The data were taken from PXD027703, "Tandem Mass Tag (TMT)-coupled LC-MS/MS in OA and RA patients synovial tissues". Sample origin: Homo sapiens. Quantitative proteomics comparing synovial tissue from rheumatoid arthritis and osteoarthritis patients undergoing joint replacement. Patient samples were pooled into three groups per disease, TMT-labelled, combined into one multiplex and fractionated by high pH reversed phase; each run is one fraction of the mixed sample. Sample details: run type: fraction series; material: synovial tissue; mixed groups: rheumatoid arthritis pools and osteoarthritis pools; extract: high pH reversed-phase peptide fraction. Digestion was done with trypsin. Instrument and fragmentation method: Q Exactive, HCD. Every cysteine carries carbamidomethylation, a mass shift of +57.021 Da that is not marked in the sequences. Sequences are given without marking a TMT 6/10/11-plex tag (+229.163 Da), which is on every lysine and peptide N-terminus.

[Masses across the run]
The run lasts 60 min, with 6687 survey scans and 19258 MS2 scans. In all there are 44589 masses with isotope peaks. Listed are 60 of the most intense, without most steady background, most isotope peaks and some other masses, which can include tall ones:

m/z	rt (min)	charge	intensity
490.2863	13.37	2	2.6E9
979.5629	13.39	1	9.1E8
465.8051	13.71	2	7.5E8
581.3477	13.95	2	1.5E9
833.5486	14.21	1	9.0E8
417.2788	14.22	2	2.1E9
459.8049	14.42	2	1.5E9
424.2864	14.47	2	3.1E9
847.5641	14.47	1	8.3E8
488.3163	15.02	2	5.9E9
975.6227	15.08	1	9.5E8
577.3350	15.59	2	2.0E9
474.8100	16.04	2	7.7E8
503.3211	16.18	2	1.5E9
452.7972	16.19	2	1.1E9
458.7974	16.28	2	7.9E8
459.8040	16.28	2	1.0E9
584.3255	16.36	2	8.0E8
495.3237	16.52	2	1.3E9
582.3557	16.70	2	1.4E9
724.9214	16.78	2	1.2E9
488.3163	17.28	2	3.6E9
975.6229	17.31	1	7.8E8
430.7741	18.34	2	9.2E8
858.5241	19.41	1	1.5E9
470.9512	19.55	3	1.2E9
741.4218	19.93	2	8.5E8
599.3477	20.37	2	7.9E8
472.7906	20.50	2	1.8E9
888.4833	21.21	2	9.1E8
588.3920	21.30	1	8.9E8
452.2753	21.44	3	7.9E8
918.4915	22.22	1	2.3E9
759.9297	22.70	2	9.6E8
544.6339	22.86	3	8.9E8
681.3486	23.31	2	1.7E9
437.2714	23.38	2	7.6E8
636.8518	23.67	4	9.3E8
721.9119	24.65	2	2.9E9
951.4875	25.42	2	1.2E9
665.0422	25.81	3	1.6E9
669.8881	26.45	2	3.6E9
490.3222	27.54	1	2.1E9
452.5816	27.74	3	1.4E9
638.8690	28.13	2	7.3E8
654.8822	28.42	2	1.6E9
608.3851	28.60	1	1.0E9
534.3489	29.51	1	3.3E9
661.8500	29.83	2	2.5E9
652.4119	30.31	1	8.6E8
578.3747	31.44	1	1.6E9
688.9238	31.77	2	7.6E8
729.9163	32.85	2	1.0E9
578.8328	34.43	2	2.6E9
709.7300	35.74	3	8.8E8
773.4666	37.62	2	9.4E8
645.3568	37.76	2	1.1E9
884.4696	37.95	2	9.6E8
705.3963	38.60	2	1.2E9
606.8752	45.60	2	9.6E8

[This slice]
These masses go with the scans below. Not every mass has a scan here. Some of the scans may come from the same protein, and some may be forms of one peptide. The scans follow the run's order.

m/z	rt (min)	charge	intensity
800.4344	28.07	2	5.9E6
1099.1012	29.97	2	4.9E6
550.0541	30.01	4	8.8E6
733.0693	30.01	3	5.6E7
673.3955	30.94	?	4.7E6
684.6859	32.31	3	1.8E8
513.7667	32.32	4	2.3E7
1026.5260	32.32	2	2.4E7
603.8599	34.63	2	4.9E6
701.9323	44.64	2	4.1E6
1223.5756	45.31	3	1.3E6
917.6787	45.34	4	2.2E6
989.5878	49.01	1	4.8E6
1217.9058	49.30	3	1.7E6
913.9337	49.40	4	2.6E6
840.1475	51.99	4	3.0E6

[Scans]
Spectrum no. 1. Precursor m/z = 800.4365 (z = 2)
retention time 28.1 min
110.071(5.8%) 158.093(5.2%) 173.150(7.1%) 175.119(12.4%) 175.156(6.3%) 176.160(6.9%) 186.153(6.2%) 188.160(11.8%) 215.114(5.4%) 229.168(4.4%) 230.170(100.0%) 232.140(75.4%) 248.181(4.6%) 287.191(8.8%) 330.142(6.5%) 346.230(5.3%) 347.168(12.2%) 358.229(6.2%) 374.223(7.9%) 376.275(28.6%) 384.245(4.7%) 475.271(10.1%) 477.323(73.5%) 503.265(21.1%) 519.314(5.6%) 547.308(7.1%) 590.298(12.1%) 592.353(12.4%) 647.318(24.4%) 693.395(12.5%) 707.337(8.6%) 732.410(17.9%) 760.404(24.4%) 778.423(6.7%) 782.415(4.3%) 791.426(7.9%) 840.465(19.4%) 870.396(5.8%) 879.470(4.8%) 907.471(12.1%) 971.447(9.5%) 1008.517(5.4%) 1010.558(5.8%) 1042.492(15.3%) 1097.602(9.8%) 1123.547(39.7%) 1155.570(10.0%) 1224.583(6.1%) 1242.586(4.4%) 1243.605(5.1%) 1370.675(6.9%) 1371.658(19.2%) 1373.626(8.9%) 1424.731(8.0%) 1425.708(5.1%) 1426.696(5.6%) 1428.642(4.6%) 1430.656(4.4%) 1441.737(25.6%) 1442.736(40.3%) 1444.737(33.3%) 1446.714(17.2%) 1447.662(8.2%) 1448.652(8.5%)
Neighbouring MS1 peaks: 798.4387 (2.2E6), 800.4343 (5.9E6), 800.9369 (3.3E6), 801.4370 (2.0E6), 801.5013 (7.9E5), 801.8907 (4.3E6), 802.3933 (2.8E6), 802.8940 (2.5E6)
Possible sequences:
1. GSESGIFTN[Deamidated]TK: secure
Protein: Fibrinogen alpha chain (FGA, P02671)
Fragment ions: 376.28 -> y1; 477.32 -> y2; 592.35 -> y3; 693.40 -> y4; 840.47 -> y5; 1097.60 -> y8; 287.19 -> b1; 374.22 -> b2; 503.27 -> b3; 590.30 -> b4; 647.32 -> b5; 760.40 -> b6; 907.47 -> b7; 1008.52 -> b8; 1123.55 -> b9; 1224.58 -> b10; 346.23 -> a2; 475.27 -> a3; 732.41 -> a6; 791.43 -> precursor-H2O^2; 230.17 -> cleaved tag

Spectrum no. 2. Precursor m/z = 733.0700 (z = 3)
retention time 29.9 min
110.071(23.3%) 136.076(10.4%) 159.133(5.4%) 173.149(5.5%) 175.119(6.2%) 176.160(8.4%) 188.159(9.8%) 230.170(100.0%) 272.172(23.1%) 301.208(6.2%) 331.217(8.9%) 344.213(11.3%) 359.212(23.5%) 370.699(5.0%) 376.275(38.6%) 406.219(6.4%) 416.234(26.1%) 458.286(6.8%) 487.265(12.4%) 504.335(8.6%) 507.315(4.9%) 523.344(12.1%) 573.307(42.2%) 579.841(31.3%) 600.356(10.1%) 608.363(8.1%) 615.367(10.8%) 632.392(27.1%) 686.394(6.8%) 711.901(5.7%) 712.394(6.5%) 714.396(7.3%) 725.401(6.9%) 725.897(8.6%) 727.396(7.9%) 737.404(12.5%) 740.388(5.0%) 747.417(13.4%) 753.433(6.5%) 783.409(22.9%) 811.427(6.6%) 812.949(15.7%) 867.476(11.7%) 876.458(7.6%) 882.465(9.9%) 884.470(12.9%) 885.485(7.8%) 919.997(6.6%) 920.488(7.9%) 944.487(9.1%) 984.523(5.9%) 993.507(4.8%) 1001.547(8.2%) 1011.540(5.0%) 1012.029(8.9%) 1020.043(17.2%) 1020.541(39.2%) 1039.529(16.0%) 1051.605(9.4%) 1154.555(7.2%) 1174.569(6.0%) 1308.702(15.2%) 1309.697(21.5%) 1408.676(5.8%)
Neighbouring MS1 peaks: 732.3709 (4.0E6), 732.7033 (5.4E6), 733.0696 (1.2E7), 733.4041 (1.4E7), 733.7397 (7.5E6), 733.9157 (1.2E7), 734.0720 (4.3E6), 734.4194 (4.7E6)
Possible sequences:
1. EVDLKDYEDQQK: secure
Protein: Fibrinogen alpha chain (FGA, P02671)
Fragment ions: 376.28 -> y1; 504.34 -> y2; 632.39 -> y3; 747.42 -> y4; 876.46 -> y5; 1039.53 -> y6; 1154.56 -> y7; 812.95 -> y9^2; 920.00 -> y11^2; 359.21 -> b1; 458.29 -> b2; 573.31 -> b3; 686.39 -> b4; 579.84 -> b6^2; 725.90 -> b8^2; 783.41 -> b9^2; 615.37 -> y3-NH3; 331.22 -> a1; 727.40 -> precursor-NH3^3; 136.08 -> Imm-Y; 230.17 -> cleaved tag

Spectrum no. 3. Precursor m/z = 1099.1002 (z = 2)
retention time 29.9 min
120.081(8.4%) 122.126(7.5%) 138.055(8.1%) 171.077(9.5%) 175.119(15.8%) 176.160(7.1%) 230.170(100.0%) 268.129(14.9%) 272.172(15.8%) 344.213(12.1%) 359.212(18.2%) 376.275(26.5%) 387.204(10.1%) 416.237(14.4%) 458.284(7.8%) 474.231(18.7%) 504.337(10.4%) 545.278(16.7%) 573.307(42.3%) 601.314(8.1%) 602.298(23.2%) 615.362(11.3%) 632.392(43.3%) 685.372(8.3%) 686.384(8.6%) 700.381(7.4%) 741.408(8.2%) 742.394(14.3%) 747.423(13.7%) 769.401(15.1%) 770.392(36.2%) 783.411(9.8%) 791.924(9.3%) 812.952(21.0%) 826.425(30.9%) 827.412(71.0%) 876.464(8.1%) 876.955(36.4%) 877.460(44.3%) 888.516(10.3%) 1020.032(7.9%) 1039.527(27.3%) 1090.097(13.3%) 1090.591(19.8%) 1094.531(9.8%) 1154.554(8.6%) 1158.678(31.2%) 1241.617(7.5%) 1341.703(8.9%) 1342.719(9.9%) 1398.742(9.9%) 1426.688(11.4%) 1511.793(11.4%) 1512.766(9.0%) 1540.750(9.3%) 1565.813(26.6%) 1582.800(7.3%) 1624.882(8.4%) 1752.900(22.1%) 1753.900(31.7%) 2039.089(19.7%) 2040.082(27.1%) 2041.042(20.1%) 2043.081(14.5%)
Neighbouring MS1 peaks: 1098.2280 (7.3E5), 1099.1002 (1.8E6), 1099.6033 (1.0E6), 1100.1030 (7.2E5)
Same neutral mass as scan 2, at another charge and at about the same time. The peaks in common include scan 2's y1, y2, y3, y4, y5, y6, y7 and y9^2.
Possible sequences:
1. EVDLKDYEDQQK: secure
Protein: Fibrinogen alpha chain (FGA, P02671)
Fragment ions: 376.28 -> y1; 504.34 -> y2; 632.39 -> y3; 747.42 -> y4; 876.46 -> y5; 1039.53 -> y6; 1154.55 -> y7; 1511.79 -> y8; 1624.88 -> y9; 812.95 -> y9^2; 359.21 -> b1; 458.28 -> b2; 573.31 -> b3; 686.38 -> b4; 1158.68 -> b6; 1565.81 -> b9; 783.41 -> b9^2; 615.36 -> y3-NH3; 1090.10 -> precursor-H2O^2; 1090.59 -> precursor-NH3^2; 230.17 -> cleaved tag

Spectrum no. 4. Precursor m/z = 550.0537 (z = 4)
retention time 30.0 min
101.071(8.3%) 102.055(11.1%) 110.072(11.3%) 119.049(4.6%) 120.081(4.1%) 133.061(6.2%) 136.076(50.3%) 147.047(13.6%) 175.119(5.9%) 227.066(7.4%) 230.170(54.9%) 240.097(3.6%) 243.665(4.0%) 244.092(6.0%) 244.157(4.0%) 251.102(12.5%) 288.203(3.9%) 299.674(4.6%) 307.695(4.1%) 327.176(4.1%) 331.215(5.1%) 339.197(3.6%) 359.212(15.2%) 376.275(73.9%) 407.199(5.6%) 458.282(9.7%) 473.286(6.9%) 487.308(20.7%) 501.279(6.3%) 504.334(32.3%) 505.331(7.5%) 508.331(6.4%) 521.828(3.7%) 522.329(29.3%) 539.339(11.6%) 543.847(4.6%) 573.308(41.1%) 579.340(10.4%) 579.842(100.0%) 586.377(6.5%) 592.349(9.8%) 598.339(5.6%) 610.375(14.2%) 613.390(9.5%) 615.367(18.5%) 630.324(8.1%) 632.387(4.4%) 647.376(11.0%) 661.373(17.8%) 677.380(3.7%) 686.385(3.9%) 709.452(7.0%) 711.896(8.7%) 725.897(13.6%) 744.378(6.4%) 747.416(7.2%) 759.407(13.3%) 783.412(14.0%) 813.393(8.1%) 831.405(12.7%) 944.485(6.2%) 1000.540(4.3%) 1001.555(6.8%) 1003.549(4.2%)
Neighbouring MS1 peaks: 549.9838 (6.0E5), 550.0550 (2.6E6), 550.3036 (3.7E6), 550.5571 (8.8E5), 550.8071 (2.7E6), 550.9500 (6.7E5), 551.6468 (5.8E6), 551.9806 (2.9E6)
Same neutral mass as scan 3, at another charge and at about the same time. Shared peaks include scan 3's b2, b3, b4, b9^2, y1, y2, y3 and y4.
Possible sequences:
1. EVDLKDYEDQQK: secure
Protein: Fibrinogen alpha chain (FGA, P02671)
Fragment ions: 376.28 -> y1; 504.33 -> y2; 632.39 -> y3; 747.42 -> y4; 359.21 -> b1; 458.28 -> b2; 573.31 -> b3; 686.39 -> b4; 522.33 -> b5^2; 579.84 -> b6^2; 661.37 -> b7^2; 725.90 -> b8^2; 783.41 -> b9^2; 487.31 -> y2-NH3; 244.16 -> y2-NH3^2; 615.37 -> y3-NH3; 331.22 -> a1; 244.09 -> internal DQ; 586.38 -> internal DLK; 101.07 -> Imm-Q; 102.06 -> Imm-E; 136.08 -> Imm-Y; 230.17 -> cleaved tag

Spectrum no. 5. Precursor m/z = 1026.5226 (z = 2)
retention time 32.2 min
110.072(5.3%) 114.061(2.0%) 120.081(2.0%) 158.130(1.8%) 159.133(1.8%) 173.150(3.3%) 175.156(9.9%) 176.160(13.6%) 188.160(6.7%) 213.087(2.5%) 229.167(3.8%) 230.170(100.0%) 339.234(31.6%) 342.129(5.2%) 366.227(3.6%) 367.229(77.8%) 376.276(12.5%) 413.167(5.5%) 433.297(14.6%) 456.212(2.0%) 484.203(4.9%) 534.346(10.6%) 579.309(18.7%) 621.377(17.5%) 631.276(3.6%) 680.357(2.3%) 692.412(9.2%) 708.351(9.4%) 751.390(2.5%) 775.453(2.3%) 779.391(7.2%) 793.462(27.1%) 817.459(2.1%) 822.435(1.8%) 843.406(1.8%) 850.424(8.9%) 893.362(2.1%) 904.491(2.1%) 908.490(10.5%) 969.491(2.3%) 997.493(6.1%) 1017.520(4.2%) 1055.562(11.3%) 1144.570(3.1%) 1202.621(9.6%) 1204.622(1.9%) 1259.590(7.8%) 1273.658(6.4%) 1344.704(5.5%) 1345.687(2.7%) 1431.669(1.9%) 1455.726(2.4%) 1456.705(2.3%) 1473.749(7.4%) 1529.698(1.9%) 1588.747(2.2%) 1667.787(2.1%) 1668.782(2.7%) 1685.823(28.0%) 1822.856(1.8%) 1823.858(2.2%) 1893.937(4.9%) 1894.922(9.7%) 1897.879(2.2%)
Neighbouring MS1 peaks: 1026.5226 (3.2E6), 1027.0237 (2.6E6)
Possible sequences:
1. HPDEAAFFDTASTGK: secure
Protein: Fibrinogen alpha chain (FGA, P02671)
Fragment ions: 376.28 -> y1; 433.30 -> y2; 534.35 -> y3; 621.38 -> y4; 692.41 -> y5; 793.46 -> y6; 908.49 -> y7; 1055.56 -> y8; 1202.62 -> y9; 1273.66 -> y10; 1344.70 -> y11; 1473.75 -> y12; 1685.82 -> y14; 843.41 -> y14^2; 367.23 -> b1; 579.31 -> b3; 708.35 -> b4; 779.39 -> b5; 850.42 -> b6; 997.49 -> b7; 1144.57 -> b8; 1259.59 -> b9; 1431.67 -> b11; 775.45 -> y6-H2O; 1455.73 -> y12-H2O; 1456.71 -> y12-NH3; 1668.78 -> y14-NH3; 339.23 -> a1; 680.36 -> a4; 751.39 -> a5; 822.44 -> a6; 1017.52 -> precursor-H2O^2; 213.09 -> internal PD; 342.13 -> internal PDE; 413.17 -> internal PDEA; 484.20 -> internal PDEAA; 631.28 -> internal PDEAAF; 110.07 -> Imm-H; 120.08 -> Imm-F; 230.17 -> cleaved tag

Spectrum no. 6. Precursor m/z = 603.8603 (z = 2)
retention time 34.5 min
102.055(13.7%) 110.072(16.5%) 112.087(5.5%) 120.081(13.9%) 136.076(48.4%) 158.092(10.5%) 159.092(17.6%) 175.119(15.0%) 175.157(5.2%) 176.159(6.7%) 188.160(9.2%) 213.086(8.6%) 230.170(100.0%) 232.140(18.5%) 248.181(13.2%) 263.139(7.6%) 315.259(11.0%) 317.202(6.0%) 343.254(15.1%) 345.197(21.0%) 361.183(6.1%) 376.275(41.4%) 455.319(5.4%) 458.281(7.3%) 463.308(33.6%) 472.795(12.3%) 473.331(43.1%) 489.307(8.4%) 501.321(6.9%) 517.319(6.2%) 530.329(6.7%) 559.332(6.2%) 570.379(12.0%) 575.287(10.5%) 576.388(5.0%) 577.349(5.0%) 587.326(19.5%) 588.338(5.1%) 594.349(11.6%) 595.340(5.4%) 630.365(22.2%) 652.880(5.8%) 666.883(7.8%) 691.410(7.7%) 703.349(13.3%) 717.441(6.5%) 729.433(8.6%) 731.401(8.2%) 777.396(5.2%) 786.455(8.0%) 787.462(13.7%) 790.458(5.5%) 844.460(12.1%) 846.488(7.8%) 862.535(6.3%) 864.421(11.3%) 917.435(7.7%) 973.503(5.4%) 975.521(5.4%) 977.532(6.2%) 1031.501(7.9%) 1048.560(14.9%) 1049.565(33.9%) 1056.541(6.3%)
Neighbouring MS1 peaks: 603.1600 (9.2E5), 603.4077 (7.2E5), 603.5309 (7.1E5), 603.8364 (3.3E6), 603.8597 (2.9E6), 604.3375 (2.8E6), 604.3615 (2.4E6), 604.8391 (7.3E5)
Possible sequences:
1. DLTASNK: probable
Protein: Potassium channel subfamily K member 12 (KCNK12, Q9HB15)
Fragment ions: 376.28 -> y1; 577.35 -> y3; 345.20 -> b1; 458.28 -> b2; 559.33 -> b3; 630.37 -> b4; 317.20 -> a1; 595.34 -> precursor-NH3^2; 230.17 -> cleaved tag

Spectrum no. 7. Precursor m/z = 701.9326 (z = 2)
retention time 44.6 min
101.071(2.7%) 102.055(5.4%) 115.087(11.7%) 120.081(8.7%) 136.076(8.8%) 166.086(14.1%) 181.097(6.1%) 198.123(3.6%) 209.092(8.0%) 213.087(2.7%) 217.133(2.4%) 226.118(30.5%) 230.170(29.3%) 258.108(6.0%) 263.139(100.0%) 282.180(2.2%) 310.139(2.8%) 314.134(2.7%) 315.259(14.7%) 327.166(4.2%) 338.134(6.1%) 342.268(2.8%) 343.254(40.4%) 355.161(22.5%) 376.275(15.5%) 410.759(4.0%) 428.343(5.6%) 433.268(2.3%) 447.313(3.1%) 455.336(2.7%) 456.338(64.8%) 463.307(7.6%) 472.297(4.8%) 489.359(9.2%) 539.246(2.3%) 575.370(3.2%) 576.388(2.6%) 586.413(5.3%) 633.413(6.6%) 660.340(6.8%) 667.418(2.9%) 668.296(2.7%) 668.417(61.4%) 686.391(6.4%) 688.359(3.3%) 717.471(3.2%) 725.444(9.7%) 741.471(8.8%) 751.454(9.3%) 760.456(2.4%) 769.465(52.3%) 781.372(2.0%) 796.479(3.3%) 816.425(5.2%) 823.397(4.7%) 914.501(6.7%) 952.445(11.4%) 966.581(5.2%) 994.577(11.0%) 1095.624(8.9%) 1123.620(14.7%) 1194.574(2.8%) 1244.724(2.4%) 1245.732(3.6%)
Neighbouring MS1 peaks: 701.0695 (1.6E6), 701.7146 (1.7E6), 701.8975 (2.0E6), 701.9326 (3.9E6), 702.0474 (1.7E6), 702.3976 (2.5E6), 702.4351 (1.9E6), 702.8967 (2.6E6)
Possible sequences:
1. LEVDIDIK: probable
Protein: Fibrinogen alpha chain (FGA, P02671)
Fragment ions: 376.28 -> y1; 489.36 -> y2; 717.47 -> y4; 343.25 -> b1; 472.30 -> b2; 686.39 -> b4; 914.50 -> b6; 315.26 -> a1; 102.06 -> Imm-E; 230.17 -> cleaved tag

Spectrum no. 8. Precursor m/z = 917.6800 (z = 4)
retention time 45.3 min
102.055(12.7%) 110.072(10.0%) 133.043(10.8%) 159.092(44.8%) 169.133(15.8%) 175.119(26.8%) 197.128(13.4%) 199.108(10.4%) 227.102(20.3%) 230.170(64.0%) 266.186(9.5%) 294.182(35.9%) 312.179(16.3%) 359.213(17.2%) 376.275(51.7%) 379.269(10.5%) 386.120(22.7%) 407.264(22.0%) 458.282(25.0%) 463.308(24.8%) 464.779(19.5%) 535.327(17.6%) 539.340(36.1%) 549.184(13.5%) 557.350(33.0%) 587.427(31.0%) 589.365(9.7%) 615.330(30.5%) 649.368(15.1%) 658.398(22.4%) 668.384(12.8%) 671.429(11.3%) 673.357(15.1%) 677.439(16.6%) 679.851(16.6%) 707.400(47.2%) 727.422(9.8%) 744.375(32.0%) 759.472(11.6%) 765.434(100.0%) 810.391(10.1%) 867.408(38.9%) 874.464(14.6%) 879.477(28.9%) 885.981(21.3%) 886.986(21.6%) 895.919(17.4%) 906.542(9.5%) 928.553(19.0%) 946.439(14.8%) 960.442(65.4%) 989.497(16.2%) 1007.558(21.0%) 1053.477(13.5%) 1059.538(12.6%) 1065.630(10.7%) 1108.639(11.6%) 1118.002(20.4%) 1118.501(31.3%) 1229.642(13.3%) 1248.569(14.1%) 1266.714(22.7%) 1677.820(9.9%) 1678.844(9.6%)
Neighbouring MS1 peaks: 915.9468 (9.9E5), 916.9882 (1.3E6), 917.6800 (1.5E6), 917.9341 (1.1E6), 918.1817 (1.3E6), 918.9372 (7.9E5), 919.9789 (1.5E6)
Possible sequences:
1. EVVTSEDGSDCPEAM[Oxidation]DLGTLSGIGTLDGFR[Deamidated]HR: outside chance
2. EVVTSEDGSDCP[Oxidation]EAMDLGTLSGIGTLDGFR[Deamidated]HR: outside chance
Protein: Fibrinogen alpha chain (FGA, P02671), if the peptide is right
Fragment ions (first sequence): 175.12 -> y1; 312.18 -> y2; 673.36 -> y5; 1059.54 -> y9; 1229.64 -> y11; 615.33 -> y11^2; 359.21 -> b1; 458.28 -> b2; 557.35 -> b3; 658.40 -> b4; 874.46 -> b6; 989.50 -> b7; 1248.57 -> b10; 539.34 -> b3-H2O; 727.42 -> b5-H2O; 102.06 -> Imm-E; 110.07 -> Imm-H; 133.04 -> Imm-C(cam); 230.17 -> cleaved tag

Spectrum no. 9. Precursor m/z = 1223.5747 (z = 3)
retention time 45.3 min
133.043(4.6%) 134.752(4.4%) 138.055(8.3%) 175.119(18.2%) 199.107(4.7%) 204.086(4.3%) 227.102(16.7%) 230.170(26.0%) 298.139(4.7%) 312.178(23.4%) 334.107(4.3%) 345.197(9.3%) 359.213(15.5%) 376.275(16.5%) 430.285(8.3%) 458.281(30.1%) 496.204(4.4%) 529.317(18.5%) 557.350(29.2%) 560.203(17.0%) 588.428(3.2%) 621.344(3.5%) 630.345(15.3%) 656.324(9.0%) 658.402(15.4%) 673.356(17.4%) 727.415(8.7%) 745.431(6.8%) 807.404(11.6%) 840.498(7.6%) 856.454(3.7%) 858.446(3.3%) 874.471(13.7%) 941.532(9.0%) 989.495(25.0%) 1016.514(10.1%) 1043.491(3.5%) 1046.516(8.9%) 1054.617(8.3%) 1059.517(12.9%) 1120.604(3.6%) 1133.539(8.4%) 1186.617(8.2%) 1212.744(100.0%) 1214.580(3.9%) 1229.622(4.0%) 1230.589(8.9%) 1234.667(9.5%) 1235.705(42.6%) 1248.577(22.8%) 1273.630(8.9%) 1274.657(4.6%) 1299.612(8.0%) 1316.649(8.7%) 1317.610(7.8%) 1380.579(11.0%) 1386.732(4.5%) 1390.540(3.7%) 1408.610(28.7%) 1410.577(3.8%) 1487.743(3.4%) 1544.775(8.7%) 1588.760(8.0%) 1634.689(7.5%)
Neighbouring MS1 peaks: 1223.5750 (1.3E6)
Possible sequences:
1. EVVTSEDGSDCPEAM[Oxidation]DLGTLSGIGTLDGFRHR at M+2: favoured
2. EVVTSEDGSDCP[Oxidation]EAMDLGTLSGIGTLDGFRHR at M+2: outside chance
Protein: Fibrinogen alpha chain (FGA, P02671)
Fragment ions (first sequence): 175.12 -> y1; 312.18 -> y2; 359.21 -> b1; 458.28 -> b2; 557.35 -> b3; 658.40 -> b4; 745.43 -> b5; 874.47 -> b6; 989.50 -> b7; 1046.52 -> b8; 1133.54 -> b9; 1248.58 -> b10; 1408.61 -> b11; 1634.69 -> b13; 727.42 -> b5-H2O; 856.45 -> b6-H2O; 430.29 -> a2; 298.14 -> internal PEA; 334.11 -> internal AM[Oxidation]D; 560.20 -> internal PEAM[Oxidation]D; 133.04 -> Imm-C(cam); 230.17 -> cleaved tag

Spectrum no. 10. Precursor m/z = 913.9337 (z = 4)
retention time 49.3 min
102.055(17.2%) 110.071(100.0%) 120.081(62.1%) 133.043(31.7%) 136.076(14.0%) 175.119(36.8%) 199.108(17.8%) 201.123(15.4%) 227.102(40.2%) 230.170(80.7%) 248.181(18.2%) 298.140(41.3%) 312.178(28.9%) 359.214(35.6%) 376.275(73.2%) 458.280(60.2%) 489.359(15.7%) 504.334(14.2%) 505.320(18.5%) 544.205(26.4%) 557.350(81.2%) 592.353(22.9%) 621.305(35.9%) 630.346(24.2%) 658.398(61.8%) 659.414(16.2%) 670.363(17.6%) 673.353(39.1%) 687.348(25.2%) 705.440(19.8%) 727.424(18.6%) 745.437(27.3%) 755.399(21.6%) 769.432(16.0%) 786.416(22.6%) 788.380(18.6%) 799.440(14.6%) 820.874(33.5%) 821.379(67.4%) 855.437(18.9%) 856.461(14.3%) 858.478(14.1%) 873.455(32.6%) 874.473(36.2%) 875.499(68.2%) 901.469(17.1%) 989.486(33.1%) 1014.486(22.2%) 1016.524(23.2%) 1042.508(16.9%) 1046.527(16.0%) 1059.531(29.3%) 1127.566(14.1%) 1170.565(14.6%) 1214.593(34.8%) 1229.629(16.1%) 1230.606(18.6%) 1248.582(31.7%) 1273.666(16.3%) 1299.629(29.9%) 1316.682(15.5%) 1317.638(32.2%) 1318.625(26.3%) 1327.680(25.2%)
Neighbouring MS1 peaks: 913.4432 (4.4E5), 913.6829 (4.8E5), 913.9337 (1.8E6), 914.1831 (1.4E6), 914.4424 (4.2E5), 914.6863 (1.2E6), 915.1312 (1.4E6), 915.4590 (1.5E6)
Possible sequences:
1. EVVTSEDGSDCPEAMDLGTLSGIGTLDGFRHR at M+2: probable
Protein: Fibrinogen alpha chain (FGA, P02671)
Fragment ions: 175.12 -> y1; 312.18 -> y2; 359.21 -> b1; 458.28 -> b2; 557.35 -> b3; 658.40 -> b4; 745.44 -> b5; 874.47 -> b6; 1046.53 -> b8; 1248.58 -> b10; 727.42 -> b5-H2O; 856.46 -> b6-H2O; 298.14 -> internal PEA; 544.21 -> internal PEAMD; 102.06 -> Imm-E; 110.07 -> Imm-H; 120.08 -> Imm-F; 133.04 -> Imm-C(cam); 230.17 -> cleaved tag

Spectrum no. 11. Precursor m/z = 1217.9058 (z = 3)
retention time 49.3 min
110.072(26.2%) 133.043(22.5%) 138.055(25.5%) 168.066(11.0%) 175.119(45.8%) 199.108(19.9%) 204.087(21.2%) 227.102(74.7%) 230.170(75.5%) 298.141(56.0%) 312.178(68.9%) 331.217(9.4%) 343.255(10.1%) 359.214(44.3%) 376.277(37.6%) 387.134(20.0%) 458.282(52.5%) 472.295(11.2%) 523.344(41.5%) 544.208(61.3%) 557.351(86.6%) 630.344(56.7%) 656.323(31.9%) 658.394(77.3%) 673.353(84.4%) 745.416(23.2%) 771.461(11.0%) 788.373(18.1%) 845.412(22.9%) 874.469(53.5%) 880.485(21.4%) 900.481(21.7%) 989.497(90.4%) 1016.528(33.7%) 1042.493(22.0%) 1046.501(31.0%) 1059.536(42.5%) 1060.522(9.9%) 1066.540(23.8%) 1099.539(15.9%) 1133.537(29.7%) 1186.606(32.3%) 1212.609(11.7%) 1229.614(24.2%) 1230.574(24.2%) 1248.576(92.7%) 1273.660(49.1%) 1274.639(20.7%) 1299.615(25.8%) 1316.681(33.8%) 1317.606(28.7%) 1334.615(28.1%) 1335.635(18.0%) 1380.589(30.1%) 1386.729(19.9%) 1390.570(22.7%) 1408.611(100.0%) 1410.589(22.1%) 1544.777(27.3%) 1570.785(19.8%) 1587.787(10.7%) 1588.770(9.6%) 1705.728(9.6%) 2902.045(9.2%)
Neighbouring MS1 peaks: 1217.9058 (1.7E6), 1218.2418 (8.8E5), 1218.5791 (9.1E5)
Possible sequences:
1. EVVTSEDGSDCPEAMDLGTLSGIGTLDGFR[Deamidated]HR: probable
Protein: Fibrinogen alpha chain (FGA, P02671)
Fragment ions: 175.12 -> y1; 312.18 -> y2; 673.35 -> y5; 788.37 -> y6; 1059.54 -> y9; 1316.68 -> y12; 359.21 -> b1; 458.28 -> b2; 557.35 -> b3; 658.39 -> b4; 745.42 -> b5; 874.47 -> b6; 989.50 -> b7; 1046.50 -> b8; 1133.54 -> b9; 1248.58 -> b10; 1408.61 -> b11; 1705.73 -> b14; 656.32 -> y5-NH3; 1042.49 -> y9-NH3; 1212.61 -> y11-NH3; 1570.79 -> y15-NH3; 1230.57 -> b10-H2O; 331.22 -> a1; 199.11 -> internal PE-CO; 227.10 -> internal PE; 298.14 -> internal PEA; 387.13 -> internal CPE; 544.21 -> internal PEAMD; 110.07 -> Imm-H; 133.04 -> Imm-C(cam); 230.17 -> cleaved tag

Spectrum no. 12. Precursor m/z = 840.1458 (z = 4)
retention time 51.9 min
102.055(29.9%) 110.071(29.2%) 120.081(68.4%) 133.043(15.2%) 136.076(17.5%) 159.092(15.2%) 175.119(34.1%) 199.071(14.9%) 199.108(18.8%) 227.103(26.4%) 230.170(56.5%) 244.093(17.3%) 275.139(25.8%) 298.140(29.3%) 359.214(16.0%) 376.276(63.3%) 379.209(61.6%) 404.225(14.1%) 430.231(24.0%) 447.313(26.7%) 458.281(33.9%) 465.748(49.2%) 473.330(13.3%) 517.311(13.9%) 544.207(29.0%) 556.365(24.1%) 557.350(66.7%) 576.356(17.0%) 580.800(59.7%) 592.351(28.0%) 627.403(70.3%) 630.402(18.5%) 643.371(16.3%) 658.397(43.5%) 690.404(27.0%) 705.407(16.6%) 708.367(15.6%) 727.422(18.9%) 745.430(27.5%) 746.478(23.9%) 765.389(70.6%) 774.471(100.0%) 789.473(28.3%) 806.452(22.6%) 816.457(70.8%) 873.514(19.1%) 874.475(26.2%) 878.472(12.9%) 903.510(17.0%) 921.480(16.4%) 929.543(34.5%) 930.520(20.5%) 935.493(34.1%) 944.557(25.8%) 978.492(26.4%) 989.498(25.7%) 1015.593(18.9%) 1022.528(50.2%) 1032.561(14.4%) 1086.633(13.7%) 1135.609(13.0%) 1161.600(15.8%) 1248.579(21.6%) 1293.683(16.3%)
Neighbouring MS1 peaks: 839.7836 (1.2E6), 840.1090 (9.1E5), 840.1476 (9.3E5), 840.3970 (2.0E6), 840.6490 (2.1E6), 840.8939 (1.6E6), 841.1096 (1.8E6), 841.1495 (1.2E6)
Relative to scan 11, this peptide measures about 294.14 Da lighter. Shared peaks include that scan's b2, b3, b4, b5, b6, b7, b10 and y1. Moved by the same mass: that scan's y5 to 379.21 (y3 here), y9 to 765.39 (y7 here), y12 to 1022.53 (y10 here).
Possible sequences:
1. EVVTSEDGSDCPEAMDLGTLSGIGTLDGFR: secure
Protein: Fibrinogen alpha chain (FGA, P02671)
Fragment ions: 175.12 -> y1; 379.21 -> y3; 708.37 -> y6; 765.39 -> y7; 878.47 -> y8; 935.49 -> y9; 1022.53 -> y10; 1135.61 -> y11; 1293.68 -> y13; 359.21 -> b1; 458.28 -> b2; 557.35 -> b3; 658.40 -> b4; 745.43 -> b5; 874.48 -> b6; 989.50 -> b7; 1248.58 -> b10; 727.42 -> b5-H2O; 630.40 -> a4; 298.14 -> internal PEA; 544.21 -> internal PEAMD; 102.06 -> Imm-E; 120.08 -> Imm-F; 133.04 -> Imm-C(cam); 230.17 -> cleaved tag

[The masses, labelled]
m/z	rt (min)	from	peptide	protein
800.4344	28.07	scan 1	GSESGIFTN[Deamidated]TK	FGA
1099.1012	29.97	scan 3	EVDLKDYEDQQK	FGA
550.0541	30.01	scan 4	EVDLKDYEDQQK	FGA
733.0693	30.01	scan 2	EVDLKDYEDQQK	FGA
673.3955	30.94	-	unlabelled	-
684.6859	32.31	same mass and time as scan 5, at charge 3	HPDEAAFFDTASTGK	FGA
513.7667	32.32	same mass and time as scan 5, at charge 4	HPDEAAFFDTASTGK	FGA
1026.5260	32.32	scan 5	HPDEAAFFDTASTGK	FGA
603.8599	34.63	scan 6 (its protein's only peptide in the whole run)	DLTASNK	KCNK12 (rests on one peptide)
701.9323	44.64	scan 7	LEVDIDIK	FGA
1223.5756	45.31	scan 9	EVVTSEDGSDCPEAM[Oxidation]DLGTLSGIGTLDGFRHR at M+2 (site uncertain)	FGA
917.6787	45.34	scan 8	EVVTSEDGSDCPEAM[Oxidation]DLGTLSGIGTLDGFR[Deamidated]HR (only a guess)	FGA, if the peptide is right
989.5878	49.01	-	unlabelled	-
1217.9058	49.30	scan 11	EVVTSEDGSDCPEAMDLGTLSGIGTLDGFR[Deamidated]HR	FGA
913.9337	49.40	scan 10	EVVTSEDGSDCPEAMDLGTLSGIGTLDGFRHR at M+2	FGA
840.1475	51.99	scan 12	EVVTSEDGSDCPEAMDLGTLSGIGTLDGFR	FGA

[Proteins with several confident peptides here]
- Scans 1, 2, 3, 4, 5, 7, 9, 10, 11 and 12: 6 peptides of Fibrinogen alpha chain (FGA, P02671). These scans cover residues 169-176, 191-202, 481-527 and 548-558 of its 866 residues. Scan 8 may belong here too.